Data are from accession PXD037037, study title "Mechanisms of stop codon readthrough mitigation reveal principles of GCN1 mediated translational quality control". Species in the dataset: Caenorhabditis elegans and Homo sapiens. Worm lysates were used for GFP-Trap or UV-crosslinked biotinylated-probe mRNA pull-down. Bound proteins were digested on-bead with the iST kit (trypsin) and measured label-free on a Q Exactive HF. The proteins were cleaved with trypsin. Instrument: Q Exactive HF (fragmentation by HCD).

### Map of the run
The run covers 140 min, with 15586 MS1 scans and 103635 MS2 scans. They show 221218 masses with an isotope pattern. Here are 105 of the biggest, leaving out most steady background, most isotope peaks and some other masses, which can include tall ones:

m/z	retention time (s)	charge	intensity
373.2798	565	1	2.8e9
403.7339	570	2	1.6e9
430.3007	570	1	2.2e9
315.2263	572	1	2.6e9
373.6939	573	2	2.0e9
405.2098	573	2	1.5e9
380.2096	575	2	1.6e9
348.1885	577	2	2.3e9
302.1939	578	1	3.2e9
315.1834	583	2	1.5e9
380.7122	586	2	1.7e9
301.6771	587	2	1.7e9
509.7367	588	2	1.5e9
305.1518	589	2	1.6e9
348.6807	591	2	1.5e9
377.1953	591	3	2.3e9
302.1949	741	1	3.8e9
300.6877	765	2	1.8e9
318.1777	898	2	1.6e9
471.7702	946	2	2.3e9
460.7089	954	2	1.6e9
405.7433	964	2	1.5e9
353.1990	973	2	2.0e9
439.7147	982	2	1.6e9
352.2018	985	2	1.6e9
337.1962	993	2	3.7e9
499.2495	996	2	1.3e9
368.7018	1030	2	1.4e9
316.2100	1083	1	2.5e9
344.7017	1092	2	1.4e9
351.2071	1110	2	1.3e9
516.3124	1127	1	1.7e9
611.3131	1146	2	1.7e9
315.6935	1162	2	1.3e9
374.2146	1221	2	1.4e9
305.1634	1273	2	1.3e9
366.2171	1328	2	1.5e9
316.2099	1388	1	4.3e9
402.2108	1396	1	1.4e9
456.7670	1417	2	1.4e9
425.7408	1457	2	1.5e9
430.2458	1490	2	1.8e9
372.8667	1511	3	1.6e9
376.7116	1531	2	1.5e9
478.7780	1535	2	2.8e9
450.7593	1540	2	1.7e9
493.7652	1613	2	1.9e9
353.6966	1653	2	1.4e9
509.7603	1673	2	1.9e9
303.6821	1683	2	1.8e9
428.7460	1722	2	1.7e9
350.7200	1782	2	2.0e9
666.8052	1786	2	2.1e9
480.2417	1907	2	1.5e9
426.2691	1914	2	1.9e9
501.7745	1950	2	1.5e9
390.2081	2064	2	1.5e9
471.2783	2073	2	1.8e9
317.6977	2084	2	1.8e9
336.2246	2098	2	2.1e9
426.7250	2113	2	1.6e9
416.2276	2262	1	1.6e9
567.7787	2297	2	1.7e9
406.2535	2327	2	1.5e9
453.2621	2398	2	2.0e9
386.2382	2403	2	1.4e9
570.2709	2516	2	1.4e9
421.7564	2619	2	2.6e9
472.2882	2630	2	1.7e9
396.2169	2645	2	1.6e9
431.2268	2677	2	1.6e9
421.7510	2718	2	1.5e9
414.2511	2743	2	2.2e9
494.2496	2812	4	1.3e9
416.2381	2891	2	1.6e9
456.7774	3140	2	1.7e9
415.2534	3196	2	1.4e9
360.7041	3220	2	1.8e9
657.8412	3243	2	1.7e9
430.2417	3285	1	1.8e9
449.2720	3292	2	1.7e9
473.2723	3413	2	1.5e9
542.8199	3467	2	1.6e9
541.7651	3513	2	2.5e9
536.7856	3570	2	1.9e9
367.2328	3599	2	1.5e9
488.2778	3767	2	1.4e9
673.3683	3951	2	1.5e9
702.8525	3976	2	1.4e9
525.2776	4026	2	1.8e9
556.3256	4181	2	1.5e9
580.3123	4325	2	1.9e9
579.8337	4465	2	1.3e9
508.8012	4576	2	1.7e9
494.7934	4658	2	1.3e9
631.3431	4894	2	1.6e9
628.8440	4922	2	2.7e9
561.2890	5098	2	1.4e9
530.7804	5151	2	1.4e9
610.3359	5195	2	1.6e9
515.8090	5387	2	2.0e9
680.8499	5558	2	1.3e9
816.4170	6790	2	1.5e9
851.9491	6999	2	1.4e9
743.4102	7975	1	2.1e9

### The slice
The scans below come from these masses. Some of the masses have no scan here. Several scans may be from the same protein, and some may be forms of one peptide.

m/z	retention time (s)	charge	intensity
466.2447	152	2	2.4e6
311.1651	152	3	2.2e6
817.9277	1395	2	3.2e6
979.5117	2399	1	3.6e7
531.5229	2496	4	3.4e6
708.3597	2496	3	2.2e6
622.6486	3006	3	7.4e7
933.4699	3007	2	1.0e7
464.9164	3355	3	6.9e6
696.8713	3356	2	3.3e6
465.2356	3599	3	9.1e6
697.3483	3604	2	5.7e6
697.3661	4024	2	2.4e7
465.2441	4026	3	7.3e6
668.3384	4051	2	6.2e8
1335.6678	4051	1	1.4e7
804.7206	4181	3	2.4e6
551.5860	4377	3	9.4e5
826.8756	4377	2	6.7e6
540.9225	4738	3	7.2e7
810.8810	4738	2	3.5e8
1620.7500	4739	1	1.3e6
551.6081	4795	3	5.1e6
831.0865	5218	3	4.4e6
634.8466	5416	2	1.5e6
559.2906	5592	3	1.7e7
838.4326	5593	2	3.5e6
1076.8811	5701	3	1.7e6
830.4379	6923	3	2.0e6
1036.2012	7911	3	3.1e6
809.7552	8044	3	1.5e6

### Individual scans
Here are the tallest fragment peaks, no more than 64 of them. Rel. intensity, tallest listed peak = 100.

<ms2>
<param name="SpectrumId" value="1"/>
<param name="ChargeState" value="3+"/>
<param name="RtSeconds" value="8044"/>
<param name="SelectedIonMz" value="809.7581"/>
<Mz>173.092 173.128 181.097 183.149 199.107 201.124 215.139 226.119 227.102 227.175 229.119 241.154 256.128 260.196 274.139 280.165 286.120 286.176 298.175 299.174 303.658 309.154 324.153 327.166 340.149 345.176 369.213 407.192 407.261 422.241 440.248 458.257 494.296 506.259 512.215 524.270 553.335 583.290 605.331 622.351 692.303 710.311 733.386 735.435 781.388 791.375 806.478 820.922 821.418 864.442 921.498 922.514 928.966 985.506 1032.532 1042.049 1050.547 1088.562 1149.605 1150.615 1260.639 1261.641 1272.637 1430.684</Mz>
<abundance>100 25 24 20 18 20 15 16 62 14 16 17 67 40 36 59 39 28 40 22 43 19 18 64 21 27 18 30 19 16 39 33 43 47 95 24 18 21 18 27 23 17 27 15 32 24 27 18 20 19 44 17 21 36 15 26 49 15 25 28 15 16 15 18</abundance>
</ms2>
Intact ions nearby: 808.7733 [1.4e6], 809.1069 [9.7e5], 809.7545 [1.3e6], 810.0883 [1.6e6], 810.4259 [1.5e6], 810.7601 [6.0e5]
Assignments: -
Candidates: unassigned

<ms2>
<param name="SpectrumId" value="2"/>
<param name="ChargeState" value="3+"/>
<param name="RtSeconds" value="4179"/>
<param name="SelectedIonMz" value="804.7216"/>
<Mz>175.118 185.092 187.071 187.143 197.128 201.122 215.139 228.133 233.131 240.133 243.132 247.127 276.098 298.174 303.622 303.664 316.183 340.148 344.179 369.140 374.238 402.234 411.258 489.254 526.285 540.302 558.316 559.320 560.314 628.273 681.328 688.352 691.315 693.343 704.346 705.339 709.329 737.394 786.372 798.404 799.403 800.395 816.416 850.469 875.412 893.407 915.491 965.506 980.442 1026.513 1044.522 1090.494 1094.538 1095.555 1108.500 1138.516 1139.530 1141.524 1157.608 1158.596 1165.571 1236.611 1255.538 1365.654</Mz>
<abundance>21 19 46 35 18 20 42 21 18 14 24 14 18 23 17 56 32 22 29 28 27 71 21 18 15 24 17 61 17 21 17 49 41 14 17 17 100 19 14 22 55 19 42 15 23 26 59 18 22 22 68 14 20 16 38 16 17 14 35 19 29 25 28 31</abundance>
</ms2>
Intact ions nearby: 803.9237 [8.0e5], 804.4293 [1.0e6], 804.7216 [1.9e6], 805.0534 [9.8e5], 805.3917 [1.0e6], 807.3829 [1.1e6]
Assignments: 185.092: internal PS, 187.071: internal EG, 215.139: internal IE-28, 228.133: internal VQ, 243.132: internal IE, 276.098: internal QM[Oxidation], 374.238: y3, 559.320: y5, 628.273: b10^2+, 681.328: a5, 688.352: y6, 691.315: b5-18, 709.329: b5, 798.404: y7-18, 799.403: y7-17, 816.416: y7, 875.412: b7-18, 893.407: b7, 915.491: y8, 980.442: b8, 1026.513: y9-18, 1044.522: y9, 1090.494: b9-18, 1108.500: b9, 1157.608: y10, 1255.538: b10
Candidates:
1) EFRFEPSSQM[Oxidation]IEVQEGQNLK: 99%

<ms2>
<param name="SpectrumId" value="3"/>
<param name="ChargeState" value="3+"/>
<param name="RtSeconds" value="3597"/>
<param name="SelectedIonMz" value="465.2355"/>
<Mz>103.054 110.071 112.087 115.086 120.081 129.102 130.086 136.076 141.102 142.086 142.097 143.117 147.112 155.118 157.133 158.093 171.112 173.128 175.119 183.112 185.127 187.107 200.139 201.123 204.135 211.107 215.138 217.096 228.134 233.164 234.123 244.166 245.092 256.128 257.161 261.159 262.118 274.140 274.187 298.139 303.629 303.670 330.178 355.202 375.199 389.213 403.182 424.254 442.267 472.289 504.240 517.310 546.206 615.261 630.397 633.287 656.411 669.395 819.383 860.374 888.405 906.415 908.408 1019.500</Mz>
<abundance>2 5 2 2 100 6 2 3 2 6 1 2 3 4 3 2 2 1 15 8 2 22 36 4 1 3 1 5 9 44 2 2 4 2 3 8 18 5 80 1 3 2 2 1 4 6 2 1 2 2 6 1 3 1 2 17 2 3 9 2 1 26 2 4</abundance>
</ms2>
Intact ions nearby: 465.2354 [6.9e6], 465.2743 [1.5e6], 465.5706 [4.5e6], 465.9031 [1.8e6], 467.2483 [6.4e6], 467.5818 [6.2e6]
Assignments: 112.087: imm R-17, 120.081: imm F, 158.093: y1-17, 173.128: internal LS-28, 175.119: y1, 183.112: internal LS-18, 200.139: internal NL-28, 201.123: internal LS, 228.134: internal NL, 233.164: a2, 234.123: internal FN-28, 256.128: internal SK[Carboxymethyl]-18, 257.161: y2-17, 261.159: b2, 262.118: internal FN, 274.140: internal SK[Carboxymethyl], 274.187: y2, 375.199: b3, 389.213: y3, 403.182: internal SK[Carboxymethyl]E, 504.240: y4, 546.206: internal K[Carboxymethyl]EDD, 633.287: y5, 819.383: y6, 888.405: y7-18, 906.415: y7, 1019.500: y8
Candidates:
1) LFNLSK[Carboxymethyl]EDDVR: 75%

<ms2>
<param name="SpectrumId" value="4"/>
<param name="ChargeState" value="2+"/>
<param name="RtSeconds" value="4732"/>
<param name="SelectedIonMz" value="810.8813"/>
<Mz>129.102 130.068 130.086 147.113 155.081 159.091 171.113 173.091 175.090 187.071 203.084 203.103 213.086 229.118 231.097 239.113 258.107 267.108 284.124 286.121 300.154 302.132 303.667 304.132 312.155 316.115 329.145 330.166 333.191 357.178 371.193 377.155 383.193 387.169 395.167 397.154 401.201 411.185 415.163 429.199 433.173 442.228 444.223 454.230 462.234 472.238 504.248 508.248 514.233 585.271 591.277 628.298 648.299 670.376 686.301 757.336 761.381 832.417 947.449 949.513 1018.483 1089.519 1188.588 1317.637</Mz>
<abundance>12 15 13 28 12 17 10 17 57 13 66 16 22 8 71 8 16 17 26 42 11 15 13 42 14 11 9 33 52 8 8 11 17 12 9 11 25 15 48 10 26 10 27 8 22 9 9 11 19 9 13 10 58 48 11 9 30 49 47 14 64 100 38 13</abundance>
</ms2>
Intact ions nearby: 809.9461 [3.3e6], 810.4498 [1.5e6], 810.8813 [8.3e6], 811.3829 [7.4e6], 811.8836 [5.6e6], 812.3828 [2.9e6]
Assignments: 129.102: y1-18, 130.086: y1-17, 147.113: y1, 155.081: internal AT-18, 159.091: imm W, 171.113: internal VA, 173.091: internal AT, 175.090: a2, 187.071: internal AD, 203.084: b2, 203.103: internal TE-28, 213.086: internal TE-18, 229.118: internal EV, 231.097: internal TE, 258.107: internal AAD, 284.124: internal ATE-18, 286.121: b3-18, 300.154: internal EVA, 302.132: internal ATE, 304.132: b3, 312.155: internal TEV-18, 316.115: internal GEE, 329.145: internal AADA, 330.166: internal TEV, 333.191: y2, 357.178: internal VAAD, 371.193: internal EVAA, 401.201: internal ATEV, 415.163: b4-18, 429.199: internal LGEE, 433.173: b4, 444.223: y3-18, 462.234: y3, 514.233: b5-18, 585.271: b6-18, 591.277: y4, 648.299: y5, 761.381: y6, 832.417: y7, 947.449: y8, 1018.483: y9, 1089.519: y10, 1188.588: y11, 1317.637: y12
Candidates:
1) MATEVAADALGEEWK: 99%

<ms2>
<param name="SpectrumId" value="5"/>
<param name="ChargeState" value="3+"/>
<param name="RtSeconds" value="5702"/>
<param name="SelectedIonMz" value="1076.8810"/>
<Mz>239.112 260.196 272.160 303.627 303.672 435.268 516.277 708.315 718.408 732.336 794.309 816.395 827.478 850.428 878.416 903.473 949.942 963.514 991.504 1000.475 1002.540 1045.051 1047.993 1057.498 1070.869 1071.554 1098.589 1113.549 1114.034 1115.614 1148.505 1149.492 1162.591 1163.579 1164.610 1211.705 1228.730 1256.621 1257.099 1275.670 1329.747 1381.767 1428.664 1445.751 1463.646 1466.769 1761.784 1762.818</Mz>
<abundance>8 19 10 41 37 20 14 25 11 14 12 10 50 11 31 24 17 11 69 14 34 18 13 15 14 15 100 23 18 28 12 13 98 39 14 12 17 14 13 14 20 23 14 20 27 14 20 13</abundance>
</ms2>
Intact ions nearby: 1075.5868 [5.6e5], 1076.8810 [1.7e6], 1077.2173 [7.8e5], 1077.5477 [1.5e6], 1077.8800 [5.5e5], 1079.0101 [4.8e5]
Assignments: 260.196: y2, 272.160: b3, 903.473: y8, 1002.540: y9, 1057.498: b19^2+, 1070.869: parent-18^3+, 1098.589: y10-17, 1114.034: b20^2+, 1115.614: y10, 1149.492: b10, 1163.579: b21^2+, 1211.705: y11-17, 1228.730: y11, 1256.621: b23^2+, 1329.747: y12, 1428.664: b26^2+, 1762.818: b16
Candidates:
1) TAVIDHHN[Ammonia-loss]YDISDLGQHTLIVADTENLLK: 20%
2) TAVIDHHNYDISDLGQ[Ammonia-loss]HTLIVADTENLLK: 15%
These differ only in where the modification sits.

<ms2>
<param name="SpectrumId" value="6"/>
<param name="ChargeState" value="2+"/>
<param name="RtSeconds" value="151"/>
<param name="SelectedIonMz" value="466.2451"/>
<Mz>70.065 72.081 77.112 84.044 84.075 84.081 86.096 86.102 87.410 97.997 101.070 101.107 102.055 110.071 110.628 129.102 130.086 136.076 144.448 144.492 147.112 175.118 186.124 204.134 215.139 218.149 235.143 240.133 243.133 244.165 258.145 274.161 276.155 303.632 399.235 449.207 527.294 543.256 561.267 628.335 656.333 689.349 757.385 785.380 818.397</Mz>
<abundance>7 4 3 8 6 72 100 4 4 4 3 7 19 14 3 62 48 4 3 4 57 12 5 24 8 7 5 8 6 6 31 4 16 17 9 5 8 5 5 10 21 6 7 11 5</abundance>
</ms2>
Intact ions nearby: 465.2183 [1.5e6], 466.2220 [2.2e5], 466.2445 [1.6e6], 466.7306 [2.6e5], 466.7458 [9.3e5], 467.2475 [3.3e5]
Assignments: 84.044: imm E-18, 84.081: imm K-17, 86.096: imm L/I, 101.070: imm Q, 101.107: imm K, 102.055: imm E, 129.102: y1-18, 130.086: y1-17, 147.112: y1, 215.139: a2, 243.133: b2, 258.145: y2-18, 276.155: y2, 399.235: b3, 527.294: b4, 628.335: a5, 656.333: b5, 689.349: y5, 757.385: a6, 785.380: b6, 818.397: y6
Candidates:
1) IERQEEK: 99%

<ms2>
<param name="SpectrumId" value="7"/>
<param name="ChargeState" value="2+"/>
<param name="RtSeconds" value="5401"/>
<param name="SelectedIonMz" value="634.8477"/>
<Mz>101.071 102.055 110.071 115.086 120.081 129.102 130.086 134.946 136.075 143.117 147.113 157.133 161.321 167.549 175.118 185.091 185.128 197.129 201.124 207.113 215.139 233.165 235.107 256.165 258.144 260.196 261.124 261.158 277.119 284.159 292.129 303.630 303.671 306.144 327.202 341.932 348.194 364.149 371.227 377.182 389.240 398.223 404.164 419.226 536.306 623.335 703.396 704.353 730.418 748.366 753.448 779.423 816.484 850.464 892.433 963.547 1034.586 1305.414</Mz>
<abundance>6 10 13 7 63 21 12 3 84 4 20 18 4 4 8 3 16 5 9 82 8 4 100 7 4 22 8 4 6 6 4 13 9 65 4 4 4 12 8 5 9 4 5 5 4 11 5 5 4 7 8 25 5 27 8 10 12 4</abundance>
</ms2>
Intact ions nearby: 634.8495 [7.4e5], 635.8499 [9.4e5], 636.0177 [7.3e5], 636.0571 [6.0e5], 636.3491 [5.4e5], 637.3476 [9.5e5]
Assignments: 102.055: imm E, 120.081: imm F, 129.102: y1-18, 130.086: y1-17, 136.075: imm Y, 147.113: y1, 157.133: internal AL-28, 185.128: internal AL, 207.113: a2, 235.107: b2, 256.165: internal ALA, 260.196: y2, 277.119: internal FE, 306.144: b3, 364.149: internal SFE, 371.227: y3-18, 389.240: y3, 419.226: b4, 536.306: y4, 623.335: y5, 779.423: y7, 850.464: y8, 963.547: y9, 1034.586: y10
Candidates:
1) AYALAGVSFEIK: 99%

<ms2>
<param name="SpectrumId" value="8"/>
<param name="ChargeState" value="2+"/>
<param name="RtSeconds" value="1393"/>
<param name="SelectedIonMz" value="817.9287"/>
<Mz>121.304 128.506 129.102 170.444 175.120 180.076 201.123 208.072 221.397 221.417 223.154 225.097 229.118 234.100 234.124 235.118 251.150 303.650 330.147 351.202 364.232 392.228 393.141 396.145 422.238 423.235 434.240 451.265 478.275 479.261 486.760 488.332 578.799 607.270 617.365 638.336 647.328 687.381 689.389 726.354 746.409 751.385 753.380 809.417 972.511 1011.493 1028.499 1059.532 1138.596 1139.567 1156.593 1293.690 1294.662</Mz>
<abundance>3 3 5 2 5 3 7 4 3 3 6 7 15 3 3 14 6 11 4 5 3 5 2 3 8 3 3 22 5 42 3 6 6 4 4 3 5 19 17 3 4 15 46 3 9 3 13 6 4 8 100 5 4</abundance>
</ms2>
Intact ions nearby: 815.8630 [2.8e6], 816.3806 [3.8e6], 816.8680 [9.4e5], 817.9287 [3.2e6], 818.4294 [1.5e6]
Assignments: 129.102: y1-18, 201.123: a2, 223.154: internal LH-28, 229.118: b2, 235.118: internal HP, 251.150: internal LH, 364.232: internal LLH, 451.265: a4, 479.261: b4, 486.760: y7^2+, 488.332: y3, 578.799: y9^2+, 617.365: y4, 647.328: y10^2+, 746.409: y5, 809.417: parent-17^2+, 972.511: y7, 1059.532: y8, 1138.596: y9-18, 1139.567: y9-17, 1156.593: y9
Candidates:
1) DLLHPSPEEEK[Carbamidomethyl]RK: 70%

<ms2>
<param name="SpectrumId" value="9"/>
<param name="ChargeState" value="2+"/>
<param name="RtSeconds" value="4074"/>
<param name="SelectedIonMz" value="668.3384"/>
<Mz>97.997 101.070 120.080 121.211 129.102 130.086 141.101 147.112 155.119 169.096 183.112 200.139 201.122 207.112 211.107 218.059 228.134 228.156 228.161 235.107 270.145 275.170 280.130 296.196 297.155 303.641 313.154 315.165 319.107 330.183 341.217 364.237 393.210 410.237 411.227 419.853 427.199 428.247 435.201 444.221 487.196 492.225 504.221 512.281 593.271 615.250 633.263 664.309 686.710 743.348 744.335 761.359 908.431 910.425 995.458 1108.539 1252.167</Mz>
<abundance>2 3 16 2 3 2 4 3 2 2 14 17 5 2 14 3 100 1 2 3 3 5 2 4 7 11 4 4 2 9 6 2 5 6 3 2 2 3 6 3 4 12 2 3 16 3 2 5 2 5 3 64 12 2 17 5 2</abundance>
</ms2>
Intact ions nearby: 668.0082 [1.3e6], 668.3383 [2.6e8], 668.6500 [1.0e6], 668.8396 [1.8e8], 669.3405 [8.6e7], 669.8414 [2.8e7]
Assignments: 101.070: imm Q, 120.080: imm F, 129.102: y1-18, 130.086: y1-17, 141.101: internal PA-28, 147.112: y1, 169.096: internal PA, 183.112: internal IS-18, 200.139: a2, 201.122: internal IS, 207.112: internal SF-28, 211.107: b2-17, 218.059: internal GC[Carbamidomethyl], 228.134: b2, 235.107: internal SF, 270.145: internal PAT, 275.170: y2, 297.155: internal NIS-18, 315.165: internal NIS, 319.107: internal TGC[Carbamidomethyl], 341.217: b3, 410.237: b4-18, 411.227: b4-17, 428.247: b4, 435.201: y3, 487.196: internal PATGC[Carbamidomethyl], 492.225: y4, 593.271: y5, 615.250: internal PATGC[Carbamidomethyl]Q, 664.309: y6, 743.348: y7-18, 744.335: y7-17, 761.359: y7, 908.431: y8, 995.458: y9, 1108.539: y10
Candidates:
1) LNISFPATGC[Carbamidomethyl]QK: 99%

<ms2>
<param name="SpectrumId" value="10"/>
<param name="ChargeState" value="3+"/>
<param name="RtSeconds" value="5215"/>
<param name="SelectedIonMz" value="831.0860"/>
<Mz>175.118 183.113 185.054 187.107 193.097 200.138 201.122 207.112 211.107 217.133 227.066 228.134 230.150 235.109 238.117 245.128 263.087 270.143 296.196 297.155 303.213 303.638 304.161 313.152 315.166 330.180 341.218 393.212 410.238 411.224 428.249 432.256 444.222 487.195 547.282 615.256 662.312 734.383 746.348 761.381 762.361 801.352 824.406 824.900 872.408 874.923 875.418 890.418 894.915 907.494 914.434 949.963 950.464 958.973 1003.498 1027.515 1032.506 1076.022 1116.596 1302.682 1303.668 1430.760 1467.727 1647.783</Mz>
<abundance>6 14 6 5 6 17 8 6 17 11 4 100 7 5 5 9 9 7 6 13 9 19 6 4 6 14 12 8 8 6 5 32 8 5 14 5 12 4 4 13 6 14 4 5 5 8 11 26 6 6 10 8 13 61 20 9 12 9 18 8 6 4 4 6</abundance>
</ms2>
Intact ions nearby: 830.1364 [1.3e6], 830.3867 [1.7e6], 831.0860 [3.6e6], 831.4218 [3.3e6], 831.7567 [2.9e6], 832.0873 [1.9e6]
Compared with scan 9, this peptide measures about 1155.57 Da heavier. Recurring here: that scan's b2, b3 and b4. Moved by the same mass: scan 9's y1 to 1302.682 (y10 here), y2 to 1430.760 (y11 here), y4 to 1647.783 (y13 here).
Assignments: 183.113: internal IS-18, 200.138: a2, 201.122: internal IS, 207.112: internal SF-28, 211.107: b2-17, 217.133: internal FP-28, 228.134: b2, 235.109: internal SF, 245.128: internal FP, 270.143: internal PAT, 303.213: y2, 315.166: internal QK[Carboxymethyl], 341.218: b3, 410.238: b4-18, 411.224: b4-17, 428.249: b4, 432.256: y3, 487.195: internal PATGC[Carbamidomethyl], 547.282: y4, 615.256: internal PATGC[Carbamidomethyl]Q, 662.312: y5, 761.381: y6, 824.406: y13^2+, 824.900: y13^2+ isotope, 872.408: y7-18, 874.923: y14^2+, 875.418: y14^2+ isotope, 890.418: y7, 949.963: y16-18^2+, 950.464: y16-17^2+, 958.973: y16^2+, 1003.498: y8, 1032.506: y17^2+, 1076.022: y18^2+, 1116.596: y9, 1302.682: y10, 1430.760: y11, 1647.783: y13
Candidates:
1) LNISFPATGC[Carbamidomethyl]QK[Carboxymethyl]LIEVDDERK: 75%

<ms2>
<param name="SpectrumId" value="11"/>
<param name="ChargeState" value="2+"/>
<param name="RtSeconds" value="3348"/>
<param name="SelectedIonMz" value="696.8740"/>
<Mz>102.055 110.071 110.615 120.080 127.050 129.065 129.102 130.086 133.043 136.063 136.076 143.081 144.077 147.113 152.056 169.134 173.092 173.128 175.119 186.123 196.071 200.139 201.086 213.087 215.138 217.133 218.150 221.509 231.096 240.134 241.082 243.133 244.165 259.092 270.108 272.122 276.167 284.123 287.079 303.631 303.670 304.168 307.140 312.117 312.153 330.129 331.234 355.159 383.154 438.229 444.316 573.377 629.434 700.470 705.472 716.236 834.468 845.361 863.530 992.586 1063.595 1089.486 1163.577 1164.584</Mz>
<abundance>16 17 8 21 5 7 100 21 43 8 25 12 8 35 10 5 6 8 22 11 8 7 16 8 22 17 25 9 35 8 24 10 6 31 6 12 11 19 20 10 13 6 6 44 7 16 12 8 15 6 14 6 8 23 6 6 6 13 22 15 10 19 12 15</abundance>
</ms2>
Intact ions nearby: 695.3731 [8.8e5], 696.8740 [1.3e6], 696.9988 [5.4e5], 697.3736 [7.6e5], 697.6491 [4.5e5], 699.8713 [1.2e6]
Assignments: 102.055: a1, 129.102: y1-18, 130.086: y1-17, 136.076: imm Y, 147.113: y1, 200.139: y2-18, 218.150: y2, 231.096: a2, 241.082: b2-18, 259.092: b2, 272.122: internal EAA, 312.117: b3-18, 330.129: b3, 331.234: y3, 383.154: b4-18, 444.316: y4, 629.434: y5, 700.470: y6, 863.530: y7, 992.586: y8
Candidates:
1) EEAAEYAK[Carbamidomethyl]LLAK: 90%

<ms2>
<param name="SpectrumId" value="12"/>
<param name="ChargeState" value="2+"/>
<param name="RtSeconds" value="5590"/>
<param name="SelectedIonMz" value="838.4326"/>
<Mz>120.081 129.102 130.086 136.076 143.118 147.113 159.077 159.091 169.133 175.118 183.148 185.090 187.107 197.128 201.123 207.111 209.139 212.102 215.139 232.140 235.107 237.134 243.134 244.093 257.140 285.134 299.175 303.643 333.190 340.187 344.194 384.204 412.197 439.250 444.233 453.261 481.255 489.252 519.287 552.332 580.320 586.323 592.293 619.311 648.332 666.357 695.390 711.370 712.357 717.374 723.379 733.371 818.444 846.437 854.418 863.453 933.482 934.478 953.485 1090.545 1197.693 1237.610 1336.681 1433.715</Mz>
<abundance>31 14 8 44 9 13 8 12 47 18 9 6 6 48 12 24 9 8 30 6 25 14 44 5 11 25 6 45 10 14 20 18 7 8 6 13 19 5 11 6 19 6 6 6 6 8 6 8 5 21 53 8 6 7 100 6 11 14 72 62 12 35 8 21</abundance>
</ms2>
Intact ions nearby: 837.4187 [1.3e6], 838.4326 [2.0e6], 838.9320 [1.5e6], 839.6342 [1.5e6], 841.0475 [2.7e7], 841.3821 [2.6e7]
Assignments: 120.081: imm F, 159.077: internal TG, 169.133: internal PV-28, 175.118: y1, 187.107: internal SV, 197.128: internal PV, 201.123: internal VT, 207.111: internal FS-28, 209.139: internal HV-28, 215.139: a2, 232.140: y2, 235.107: internal FS, 237.134: internal HV, 243.134: b2, 257.140: internal FH-28, 285.134: internal FH, 333.190: y3, 340.187: b3, 344.194: internal PVF, 384.204: internal VFH, 439.250: b4, 481.255: internal PVFH, 519.287: y5, 580.320: internal PVFHV, 586.323: b5, 619.311: y11^2+, 666.357: y6, 695.390: a6, 717.374: y13^2+, 723.379: b6, 854.418: y8, 953.485: b8, 1090.545: y10, 1237.610: y11, 1336.681: y12, 1433.715: y13
Candidates:
1) IEPVFHVMGFSVTGR: 99%

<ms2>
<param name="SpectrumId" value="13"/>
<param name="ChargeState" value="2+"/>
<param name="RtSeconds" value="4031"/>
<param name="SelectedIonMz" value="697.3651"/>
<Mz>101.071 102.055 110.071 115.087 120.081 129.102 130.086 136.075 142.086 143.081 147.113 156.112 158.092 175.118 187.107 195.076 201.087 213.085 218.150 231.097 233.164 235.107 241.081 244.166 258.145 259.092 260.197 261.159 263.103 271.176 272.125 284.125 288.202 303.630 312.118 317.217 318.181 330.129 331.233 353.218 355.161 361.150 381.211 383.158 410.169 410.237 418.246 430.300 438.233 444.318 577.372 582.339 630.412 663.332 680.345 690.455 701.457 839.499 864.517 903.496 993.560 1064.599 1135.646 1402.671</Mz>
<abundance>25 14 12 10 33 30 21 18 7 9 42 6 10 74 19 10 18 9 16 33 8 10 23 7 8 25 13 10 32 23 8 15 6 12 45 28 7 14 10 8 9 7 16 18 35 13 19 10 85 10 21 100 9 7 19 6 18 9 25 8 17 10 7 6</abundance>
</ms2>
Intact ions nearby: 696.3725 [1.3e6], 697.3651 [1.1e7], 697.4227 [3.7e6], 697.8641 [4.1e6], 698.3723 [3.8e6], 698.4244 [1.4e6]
Against scan 11, this peptide measures about 0.98 Da heavier. Recurring here: scan 11's b2, b3, y1, y2, y3 and y4. Moved by the same mass: that scan's y5 to 630.412, y6 to 701.457, y7 to 864.517, y8 to 993.560.
Assignments: 102.055: a1, 129.102: y1-18, 130.086: y1-17, 136.075: imm Y, 147.113: y1, 218.150: y2, 231.097: a2, 241.081: b2-18, 259.092: b2, 272.125: internal EAA, 312.118: b3-18, 330.129: b3, 331.233: y3, 383.158: b4-18, 444.318: y4, 630.412: y5, 701.457: y6, 864.517: y7, 993.560: y8, 1064.599: y9
Candidates:
1) EEAAEYAK[Carboxymethyl]LLAK: 75%

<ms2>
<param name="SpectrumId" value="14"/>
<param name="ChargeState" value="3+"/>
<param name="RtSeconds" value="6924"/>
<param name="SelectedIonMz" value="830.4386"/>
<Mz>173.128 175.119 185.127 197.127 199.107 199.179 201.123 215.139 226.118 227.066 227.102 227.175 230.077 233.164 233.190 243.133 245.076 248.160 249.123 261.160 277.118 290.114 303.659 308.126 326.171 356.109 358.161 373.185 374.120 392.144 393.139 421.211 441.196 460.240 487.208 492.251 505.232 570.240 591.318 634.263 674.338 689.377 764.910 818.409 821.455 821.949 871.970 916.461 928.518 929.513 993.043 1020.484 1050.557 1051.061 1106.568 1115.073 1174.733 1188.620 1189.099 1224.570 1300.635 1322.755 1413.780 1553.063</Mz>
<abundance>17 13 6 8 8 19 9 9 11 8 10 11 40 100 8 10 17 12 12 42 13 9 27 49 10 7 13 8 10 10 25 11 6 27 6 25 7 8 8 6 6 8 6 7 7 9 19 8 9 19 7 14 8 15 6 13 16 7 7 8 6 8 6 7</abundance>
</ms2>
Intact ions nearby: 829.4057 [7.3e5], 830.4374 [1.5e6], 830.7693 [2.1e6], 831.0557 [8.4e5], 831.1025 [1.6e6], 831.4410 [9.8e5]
Assignments: -
Candidates: no confident match

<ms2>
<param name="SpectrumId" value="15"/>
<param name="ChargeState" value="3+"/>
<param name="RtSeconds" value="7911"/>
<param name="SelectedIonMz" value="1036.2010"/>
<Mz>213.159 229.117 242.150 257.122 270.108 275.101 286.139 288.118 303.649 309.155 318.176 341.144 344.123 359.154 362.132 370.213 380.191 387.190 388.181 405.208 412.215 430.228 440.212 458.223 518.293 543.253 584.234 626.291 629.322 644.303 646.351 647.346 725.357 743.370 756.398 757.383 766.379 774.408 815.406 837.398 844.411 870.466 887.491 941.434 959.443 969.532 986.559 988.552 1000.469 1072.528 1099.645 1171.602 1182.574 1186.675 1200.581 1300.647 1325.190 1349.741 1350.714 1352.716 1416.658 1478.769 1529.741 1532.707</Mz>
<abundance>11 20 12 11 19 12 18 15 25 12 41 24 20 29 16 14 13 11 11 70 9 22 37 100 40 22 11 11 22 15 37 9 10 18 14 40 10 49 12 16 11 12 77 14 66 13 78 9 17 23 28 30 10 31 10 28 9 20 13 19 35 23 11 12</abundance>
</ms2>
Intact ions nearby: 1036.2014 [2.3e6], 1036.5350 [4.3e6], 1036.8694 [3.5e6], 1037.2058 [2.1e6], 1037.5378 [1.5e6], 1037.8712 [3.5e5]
Assignments: 213.159: internal LV, 229.117: internal DL, 242.150: internal IQ, 257.122: internal QQ, 270.108: internal GET-18, 286.139: b3, 288.118: internal GET, 309.155: internal PPN, 318.176: y3, 359.154: internal GETA, 380.191: internal APPN, 387.190: b4, 388.181: y4-17, 405.208: y4, 430.228: a5, 440.212: b5-18, 458.223: b5, 518.293: y5, 543.253: internal PPNAY, 629.322: y6-17, 644.303: internal PPNAYT, 646.351: y6, 756.398: y7-18, 757.383: y7-17, 766.379: b8, 774.408: y7, 837.398: b9, 870.466: y8-17, 887.491: y8, 969.532: y9-17, 986.559: y9, 1000.469: b10, 1099.645: y10, 1182.574: b12-18, 1186.675: y11, 1200.581: b12, 1325.190: y24^2+, 1349.741: y12, 1416.658: b14, 1478.769: y13, 1529.741: b15
Candidates:
1) VGETAPPNAYTVTDLVEYSIVIQQLSNGK: 99%

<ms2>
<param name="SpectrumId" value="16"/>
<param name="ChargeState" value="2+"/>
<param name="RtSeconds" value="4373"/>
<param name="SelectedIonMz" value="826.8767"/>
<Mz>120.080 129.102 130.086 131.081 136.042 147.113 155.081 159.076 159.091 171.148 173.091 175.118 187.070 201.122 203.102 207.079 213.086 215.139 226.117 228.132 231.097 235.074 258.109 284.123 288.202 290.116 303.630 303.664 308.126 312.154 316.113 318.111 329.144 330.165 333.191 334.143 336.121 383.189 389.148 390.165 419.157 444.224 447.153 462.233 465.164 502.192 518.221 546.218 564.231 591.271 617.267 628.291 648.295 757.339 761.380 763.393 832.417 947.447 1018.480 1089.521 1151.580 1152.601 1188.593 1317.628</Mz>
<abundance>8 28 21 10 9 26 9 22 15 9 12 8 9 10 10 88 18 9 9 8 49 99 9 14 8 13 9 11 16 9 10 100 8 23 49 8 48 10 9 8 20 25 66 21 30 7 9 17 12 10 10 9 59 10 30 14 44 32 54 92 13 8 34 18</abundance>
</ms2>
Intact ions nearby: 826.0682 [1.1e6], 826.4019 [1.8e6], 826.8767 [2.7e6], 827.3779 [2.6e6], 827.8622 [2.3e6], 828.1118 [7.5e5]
Compared with scan 4, this peptide measures about 31.99 Da heavier. The peaks in common include that scan's y5, y6, y7, y8, y9, y10, y11 and y12. Shifted by that mass: scan 4's b2 to 235.074, b3 to 336.121, b4 to 465.164.
Assignments: 129.102: y1-18, 130.086: y1-17, 136.042: a1, 147.113: y1, 155.081: internal AT-18, 159.076: internal AD-28, 159.091: imm W, 173.091: internal AT, 187.070: internal AD, 203.102: internal TE-28, 207.079: a2, 213.086: internal TE-18, 231.097: internal TE, 235.074: b2, 258.109: internal AAD, 308.126: a3, 312.154: internal TEV-18, 316.113: internal GEE, 318.111: b3-18, 329.144: internal AADA, 330.165: internal TEV, 333.191: y2, 336.121: b3, 444.224: y3-18, 447.153: b4-18, 462.233: y3, 465.164: b4, 502.192: internal GEEW, 546.218: b5-18, 564.231: b5, 591.271: y4, 648.295: y5, 761.380: y6, 832.417: y7, 947.447: y8, 1018.480: y9, 1089.521: y10, 1188.593: y11, 1317.628: y12
Candidates:
1) M[Dioxidation]ATEVAADALGEEWK: 90%

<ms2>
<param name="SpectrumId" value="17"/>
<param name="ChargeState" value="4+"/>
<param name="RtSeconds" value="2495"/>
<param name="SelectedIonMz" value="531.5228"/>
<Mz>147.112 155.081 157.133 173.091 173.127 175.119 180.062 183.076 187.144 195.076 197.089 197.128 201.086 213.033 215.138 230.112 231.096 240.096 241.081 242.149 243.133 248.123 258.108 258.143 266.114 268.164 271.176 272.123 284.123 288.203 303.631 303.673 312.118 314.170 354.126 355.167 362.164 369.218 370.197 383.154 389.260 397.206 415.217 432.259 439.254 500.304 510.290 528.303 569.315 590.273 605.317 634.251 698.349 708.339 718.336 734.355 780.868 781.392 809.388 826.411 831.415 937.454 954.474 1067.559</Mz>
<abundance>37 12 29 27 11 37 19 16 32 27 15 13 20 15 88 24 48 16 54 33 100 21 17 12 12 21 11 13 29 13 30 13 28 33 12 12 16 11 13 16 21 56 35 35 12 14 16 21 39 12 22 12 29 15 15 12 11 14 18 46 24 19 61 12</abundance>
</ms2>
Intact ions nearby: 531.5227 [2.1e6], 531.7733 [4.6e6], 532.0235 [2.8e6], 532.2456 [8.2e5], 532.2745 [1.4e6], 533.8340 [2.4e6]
Assignments: 147.112: y1, 155.081: internal AT-18, 173.091: internal AT, 183.076: internal EA-18, 201.086: internal EA, 215.138: a2, 230.112: internal QE-28, 240.096: internal QE-18, 242.149: internal LQ, 243.133: b2, 258.108: internal QE, 258.143: y2-18, 272.123: internal EAA, 314.170: b3, 397.206: b4-18, 415.217: b4, 432.259: y3, 500.304: a5, 510.290: b5-18, 528.303: b5, 569.315: y4, 605.317: y10^2+, 698.349: y5, 734.355: y12^2+, 809.388: y6-17, 826.411: y6, 937.454: y7-17, 954.474: y7, 1067.559: y8
Candidates:
1) LEATLQEEAAIQQEHREK: 99%

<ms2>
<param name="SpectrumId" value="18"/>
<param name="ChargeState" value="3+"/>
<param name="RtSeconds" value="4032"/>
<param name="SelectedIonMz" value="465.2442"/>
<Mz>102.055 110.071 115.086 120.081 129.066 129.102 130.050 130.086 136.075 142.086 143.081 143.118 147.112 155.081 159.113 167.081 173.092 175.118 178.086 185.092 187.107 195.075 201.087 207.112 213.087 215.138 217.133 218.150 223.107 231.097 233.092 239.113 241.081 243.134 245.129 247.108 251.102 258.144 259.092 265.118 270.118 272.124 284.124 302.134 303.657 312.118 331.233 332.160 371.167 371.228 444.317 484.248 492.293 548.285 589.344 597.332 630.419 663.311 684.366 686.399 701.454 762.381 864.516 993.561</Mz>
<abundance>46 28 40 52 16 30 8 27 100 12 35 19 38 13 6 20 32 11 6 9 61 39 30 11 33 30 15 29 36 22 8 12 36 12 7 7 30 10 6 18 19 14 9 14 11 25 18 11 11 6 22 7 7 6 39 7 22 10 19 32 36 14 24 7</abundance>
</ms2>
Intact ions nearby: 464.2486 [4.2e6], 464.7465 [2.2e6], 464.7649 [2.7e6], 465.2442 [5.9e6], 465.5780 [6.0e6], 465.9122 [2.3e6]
Compared with scan 11, this peptide measures about 0.98 Da heavier. Recurring here: scan 11's b2, y1, y2, y3 and y4. Shifted by that mass: that scan's y5 to 630.419, y6 to 701.454, y7 to 864.516, y8 to 993.561.
Assignments: 102.055: a1, 129.102: y1-18, 130.086: y1-17, 136.075: imm Y, 147.112: y1, 218.150: y2, 231.097: a2, 241.081: b2-18, 259.092: b2, 272.124: internal EAA, 302.134: a3, 312.118: b3-18, 331.233: y3, 371.228: internal AK[Carboxymethyl]L, 444.317: y4, 630.419: y5, 701.454: y6, 864.516: y7, 993.561: y8
Candidates:
1) EEAAEYAK[Carboxymethyl]LLAK: 75%

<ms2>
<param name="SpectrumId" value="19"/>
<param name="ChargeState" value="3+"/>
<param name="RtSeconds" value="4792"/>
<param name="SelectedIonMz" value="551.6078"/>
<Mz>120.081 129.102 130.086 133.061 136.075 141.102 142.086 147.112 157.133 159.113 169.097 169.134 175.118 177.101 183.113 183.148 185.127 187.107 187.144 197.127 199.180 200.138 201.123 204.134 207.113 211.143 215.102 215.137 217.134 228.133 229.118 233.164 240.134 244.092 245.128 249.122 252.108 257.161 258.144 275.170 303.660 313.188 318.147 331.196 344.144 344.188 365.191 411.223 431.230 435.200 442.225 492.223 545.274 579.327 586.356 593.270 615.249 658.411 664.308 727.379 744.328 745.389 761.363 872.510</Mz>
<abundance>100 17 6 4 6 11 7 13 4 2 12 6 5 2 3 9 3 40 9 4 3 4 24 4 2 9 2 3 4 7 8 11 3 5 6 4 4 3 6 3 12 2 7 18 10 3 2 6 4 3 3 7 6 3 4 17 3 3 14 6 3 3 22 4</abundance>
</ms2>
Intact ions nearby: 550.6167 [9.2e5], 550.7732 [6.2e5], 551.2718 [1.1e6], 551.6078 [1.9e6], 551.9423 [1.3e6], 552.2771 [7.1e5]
Against scan 9, the neutral mass is about 317.14 Da heavier. Recurring here: scan 9's y1, y2, y3, y4, y5, y6 and y7. Shifted by that mass: that scan's b2 to 545.274 (b4 here), b4 to 745.389 (b6 here).
Assignments: 120.081: imm F, 129.102: y1-18, 130.086: y1-17, 141.102: internal PA-28, 147.112: y1, 169.097: internal PA, 183.113: internal IS-18, 200.138: internal LN-28, 201.123: internal IS, 207.113: b3-18^2+, 217.134: internal FP-28, 228.133: internal LN, 245.128: internal FP, 257.161: y2-18, 258.144: y2-17, 275.170: y2, 318.147: b2, 431.230: b3, 435.200: y3, 492.223: y4, 545.274: b4, 593.270: y5, 664.308: y6, 727.379: b6-18, 744.328: y7-17, 745.389: b6, 761.363: y7
Candidates:
1) [Acetyl]-M[Oxidation]KLNISFPATGC[Carbamidomethyl]QK: 99%

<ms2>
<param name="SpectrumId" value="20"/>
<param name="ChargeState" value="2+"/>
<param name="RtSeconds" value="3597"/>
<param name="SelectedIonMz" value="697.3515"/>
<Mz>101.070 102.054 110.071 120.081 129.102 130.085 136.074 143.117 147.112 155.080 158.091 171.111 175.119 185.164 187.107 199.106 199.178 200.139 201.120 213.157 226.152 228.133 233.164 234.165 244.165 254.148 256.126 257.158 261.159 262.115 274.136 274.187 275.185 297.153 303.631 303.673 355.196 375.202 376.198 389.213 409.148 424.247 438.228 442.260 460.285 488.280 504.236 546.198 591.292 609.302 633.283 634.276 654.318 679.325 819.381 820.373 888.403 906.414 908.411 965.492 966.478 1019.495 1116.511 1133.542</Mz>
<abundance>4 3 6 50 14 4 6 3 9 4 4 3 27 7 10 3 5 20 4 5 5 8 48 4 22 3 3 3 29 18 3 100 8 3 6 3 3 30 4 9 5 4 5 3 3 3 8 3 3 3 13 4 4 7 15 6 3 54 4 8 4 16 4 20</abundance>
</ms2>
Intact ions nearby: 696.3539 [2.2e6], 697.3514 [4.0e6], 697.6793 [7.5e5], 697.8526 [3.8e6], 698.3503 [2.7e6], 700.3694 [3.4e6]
Assignments: 102.054: imm E, 120.081: imm F, 158.091: y1-17, 175.119: y1, 200.139: internal NL-28, 228.133: internal NL, 233.164: a2, 257.158: y2-17, 261.159: b2, 262.115: internal FN, 274.187: y2, 375.202: b3, 389.213: y3, 504.236: y4, 633.283: y5, 819.381: y6, 888.403: y7-18, 906.414: y7, 1019.495: y8, 1116.511: y9-17, 1133.542: y9
Candidates:
1) LFNLSK[Carboxymethyl]EDDVR: 75%

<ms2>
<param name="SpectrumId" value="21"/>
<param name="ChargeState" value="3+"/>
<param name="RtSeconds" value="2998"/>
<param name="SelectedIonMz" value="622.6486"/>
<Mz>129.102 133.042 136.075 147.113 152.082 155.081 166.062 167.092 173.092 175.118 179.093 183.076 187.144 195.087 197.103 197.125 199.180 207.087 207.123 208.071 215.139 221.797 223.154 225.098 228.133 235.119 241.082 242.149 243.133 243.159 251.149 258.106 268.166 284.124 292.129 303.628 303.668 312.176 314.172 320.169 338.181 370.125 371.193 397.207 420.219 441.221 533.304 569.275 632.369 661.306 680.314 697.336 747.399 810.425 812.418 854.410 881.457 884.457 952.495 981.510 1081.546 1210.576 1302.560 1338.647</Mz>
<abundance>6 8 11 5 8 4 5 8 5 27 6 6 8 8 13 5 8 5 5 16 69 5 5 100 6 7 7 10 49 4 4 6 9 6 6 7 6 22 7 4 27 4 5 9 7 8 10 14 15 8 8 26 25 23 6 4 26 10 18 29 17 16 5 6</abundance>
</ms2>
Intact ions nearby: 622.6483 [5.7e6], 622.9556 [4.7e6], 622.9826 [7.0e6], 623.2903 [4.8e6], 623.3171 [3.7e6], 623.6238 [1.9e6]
Against scan 17, this peptide measures about 257.14 Da lighter. Shared peaks include that scan's b2 and b3. Shifted by that mass: that scan's y3 to 175.118 (y1 here), y4 to 312.176 (y2 here), y5 to 441.221 (y3 here), y6 to 569.275 (y4 here), y7 to 697.336 (y5 here).
Assignments: 155.081: internal AT-18, 173.092: internal AT, 175.118: y1, 215.139: a2, 242.149: internal LQ, 243.133: b2, 258.106: internal QE, 312.176: y2, 314.172: b3, 371.193: internal LQE, 397.207: b4-18, 441.221: y3, 569.275: y4, 661.306: y11-17^2+, 680.314: y5-17, 697.336: y5, 810.425: y6, 812.418: y14^2+, 881.457: y7, 952.495: y8, 1081.546: y9, 1210.576: y10, 1338.647: y11
Candidates:
1) LEATLQEEAAIQQEHR: 99%

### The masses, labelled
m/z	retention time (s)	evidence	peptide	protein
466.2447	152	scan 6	IERQEEK	TMCO1
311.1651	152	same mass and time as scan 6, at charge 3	IERQEEK	TMCO1
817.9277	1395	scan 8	DLLHPSPEEEK[Carbamidomethyl]RK (uncertain)	RPS27, if the peptide is right
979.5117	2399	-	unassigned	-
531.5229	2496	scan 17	LEATLQEEAAIQQEHREK	LETM1
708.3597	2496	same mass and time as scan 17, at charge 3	LEATLQEEAAIQQEHREK	LETM1
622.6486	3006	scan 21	LEATLQEEAAIQQEHR	LETM1
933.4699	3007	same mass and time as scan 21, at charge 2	LEATLQEEAAIQQEHR	LETM1
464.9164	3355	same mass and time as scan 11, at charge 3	EEAAEYAK[Carbamidomethyl]LLAK	RPS6
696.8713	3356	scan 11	EEAAEYAK[Carbamidomethyl]LLAK	RPS6
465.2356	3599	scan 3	LFNLSK[Carboxymethyl]EDDVR (uncertain)	RPS6, if the peptide is right
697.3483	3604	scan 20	LFNLSK[Carboxymethyl]EDDVR (uncertain)	RPS6, if the peptide is right
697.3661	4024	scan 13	EEAAEYAK[Carboxymethyl]LLAK (uncertain)	RPS6, if the peptide is right
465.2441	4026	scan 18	EEAAEYAK[Carboxymethyl]LLAK (uncertain)	RPS6, if the peptide is right
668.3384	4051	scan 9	LNISFPATGC[Carbamidomethyl]QK	RPS6
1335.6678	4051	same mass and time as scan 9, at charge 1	LNISFPATGC[Carbamidomethyl]QK	RPS6
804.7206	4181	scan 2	EFRFEPSSQM[Oxidation]IEVQEGQNLK	NOMO2 (or a close relative)
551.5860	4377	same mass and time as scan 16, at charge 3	M[Dioxidation]ATEVAADALGEEWK	RPS6
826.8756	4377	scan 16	M[Dioxidation]ATEVAADALGEEWK	RPS6
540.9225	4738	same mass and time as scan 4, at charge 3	MATEVAADALGEEWK	RPS6
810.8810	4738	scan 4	MATEVAADALGEEWK	RPS6
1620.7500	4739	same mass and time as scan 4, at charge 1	MATEVAADALGEEWK	RPS6
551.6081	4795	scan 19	[Acetyl]-M[Oxidation]KLNISFPATGC[Carbamidomethyl]QK	RPS6
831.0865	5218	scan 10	LNISFPATGC[Carbamidomethyl]QK[Carboxymethyl]LIEVDDERK (uncertain)	RPS6, if the peptide is right
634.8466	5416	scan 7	AYALAGVSFEIK	NOMO2 (or a close relative)
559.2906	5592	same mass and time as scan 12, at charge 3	IEPVFHVMGFSVTGR	NOMO2 (or a close relative)
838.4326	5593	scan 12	IEPVFHVMGFSVTGR	NOMO2 (or a close relative)
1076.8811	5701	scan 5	TAVIDHHN[Ammonia-loss]YDISDLGQHTLIVADTENLLK (only a guess)	DDOST, if the peptide is right
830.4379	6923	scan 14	unassigned	-
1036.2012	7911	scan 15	VGETAPPNAYTVTDLVEYSIVIQQLSNGK	DDOST
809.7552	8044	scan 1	unassigned	-

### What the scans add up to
- Scans 2, 7 and 12: 3 peptides of BOS complex subunit NOMO2 (NOMO2, Q5JPE7, Homo sapiens). These scans cover residues 320-334, 872-883 and 932-951 of its 1267 residues. Each could also come from a close relative.
- Scans 4, 9, 11, 16 and 19: 4 peptides of Small ribosomal subunit protein eS6 (RPS6, P62753, Homo sapiens). These scans cover residues 1-14, 32-46 and 204-215 of its 249 residues. Scans 3, 10, 13, 18 and 20 may belong here too.
- Scans 17 and 21: 2 peptides of Mitochondrial proton/calcium exchanger protein (LETM1, O95202, Homo sapiens). These scans cover residues 466-483 of its 739 residues.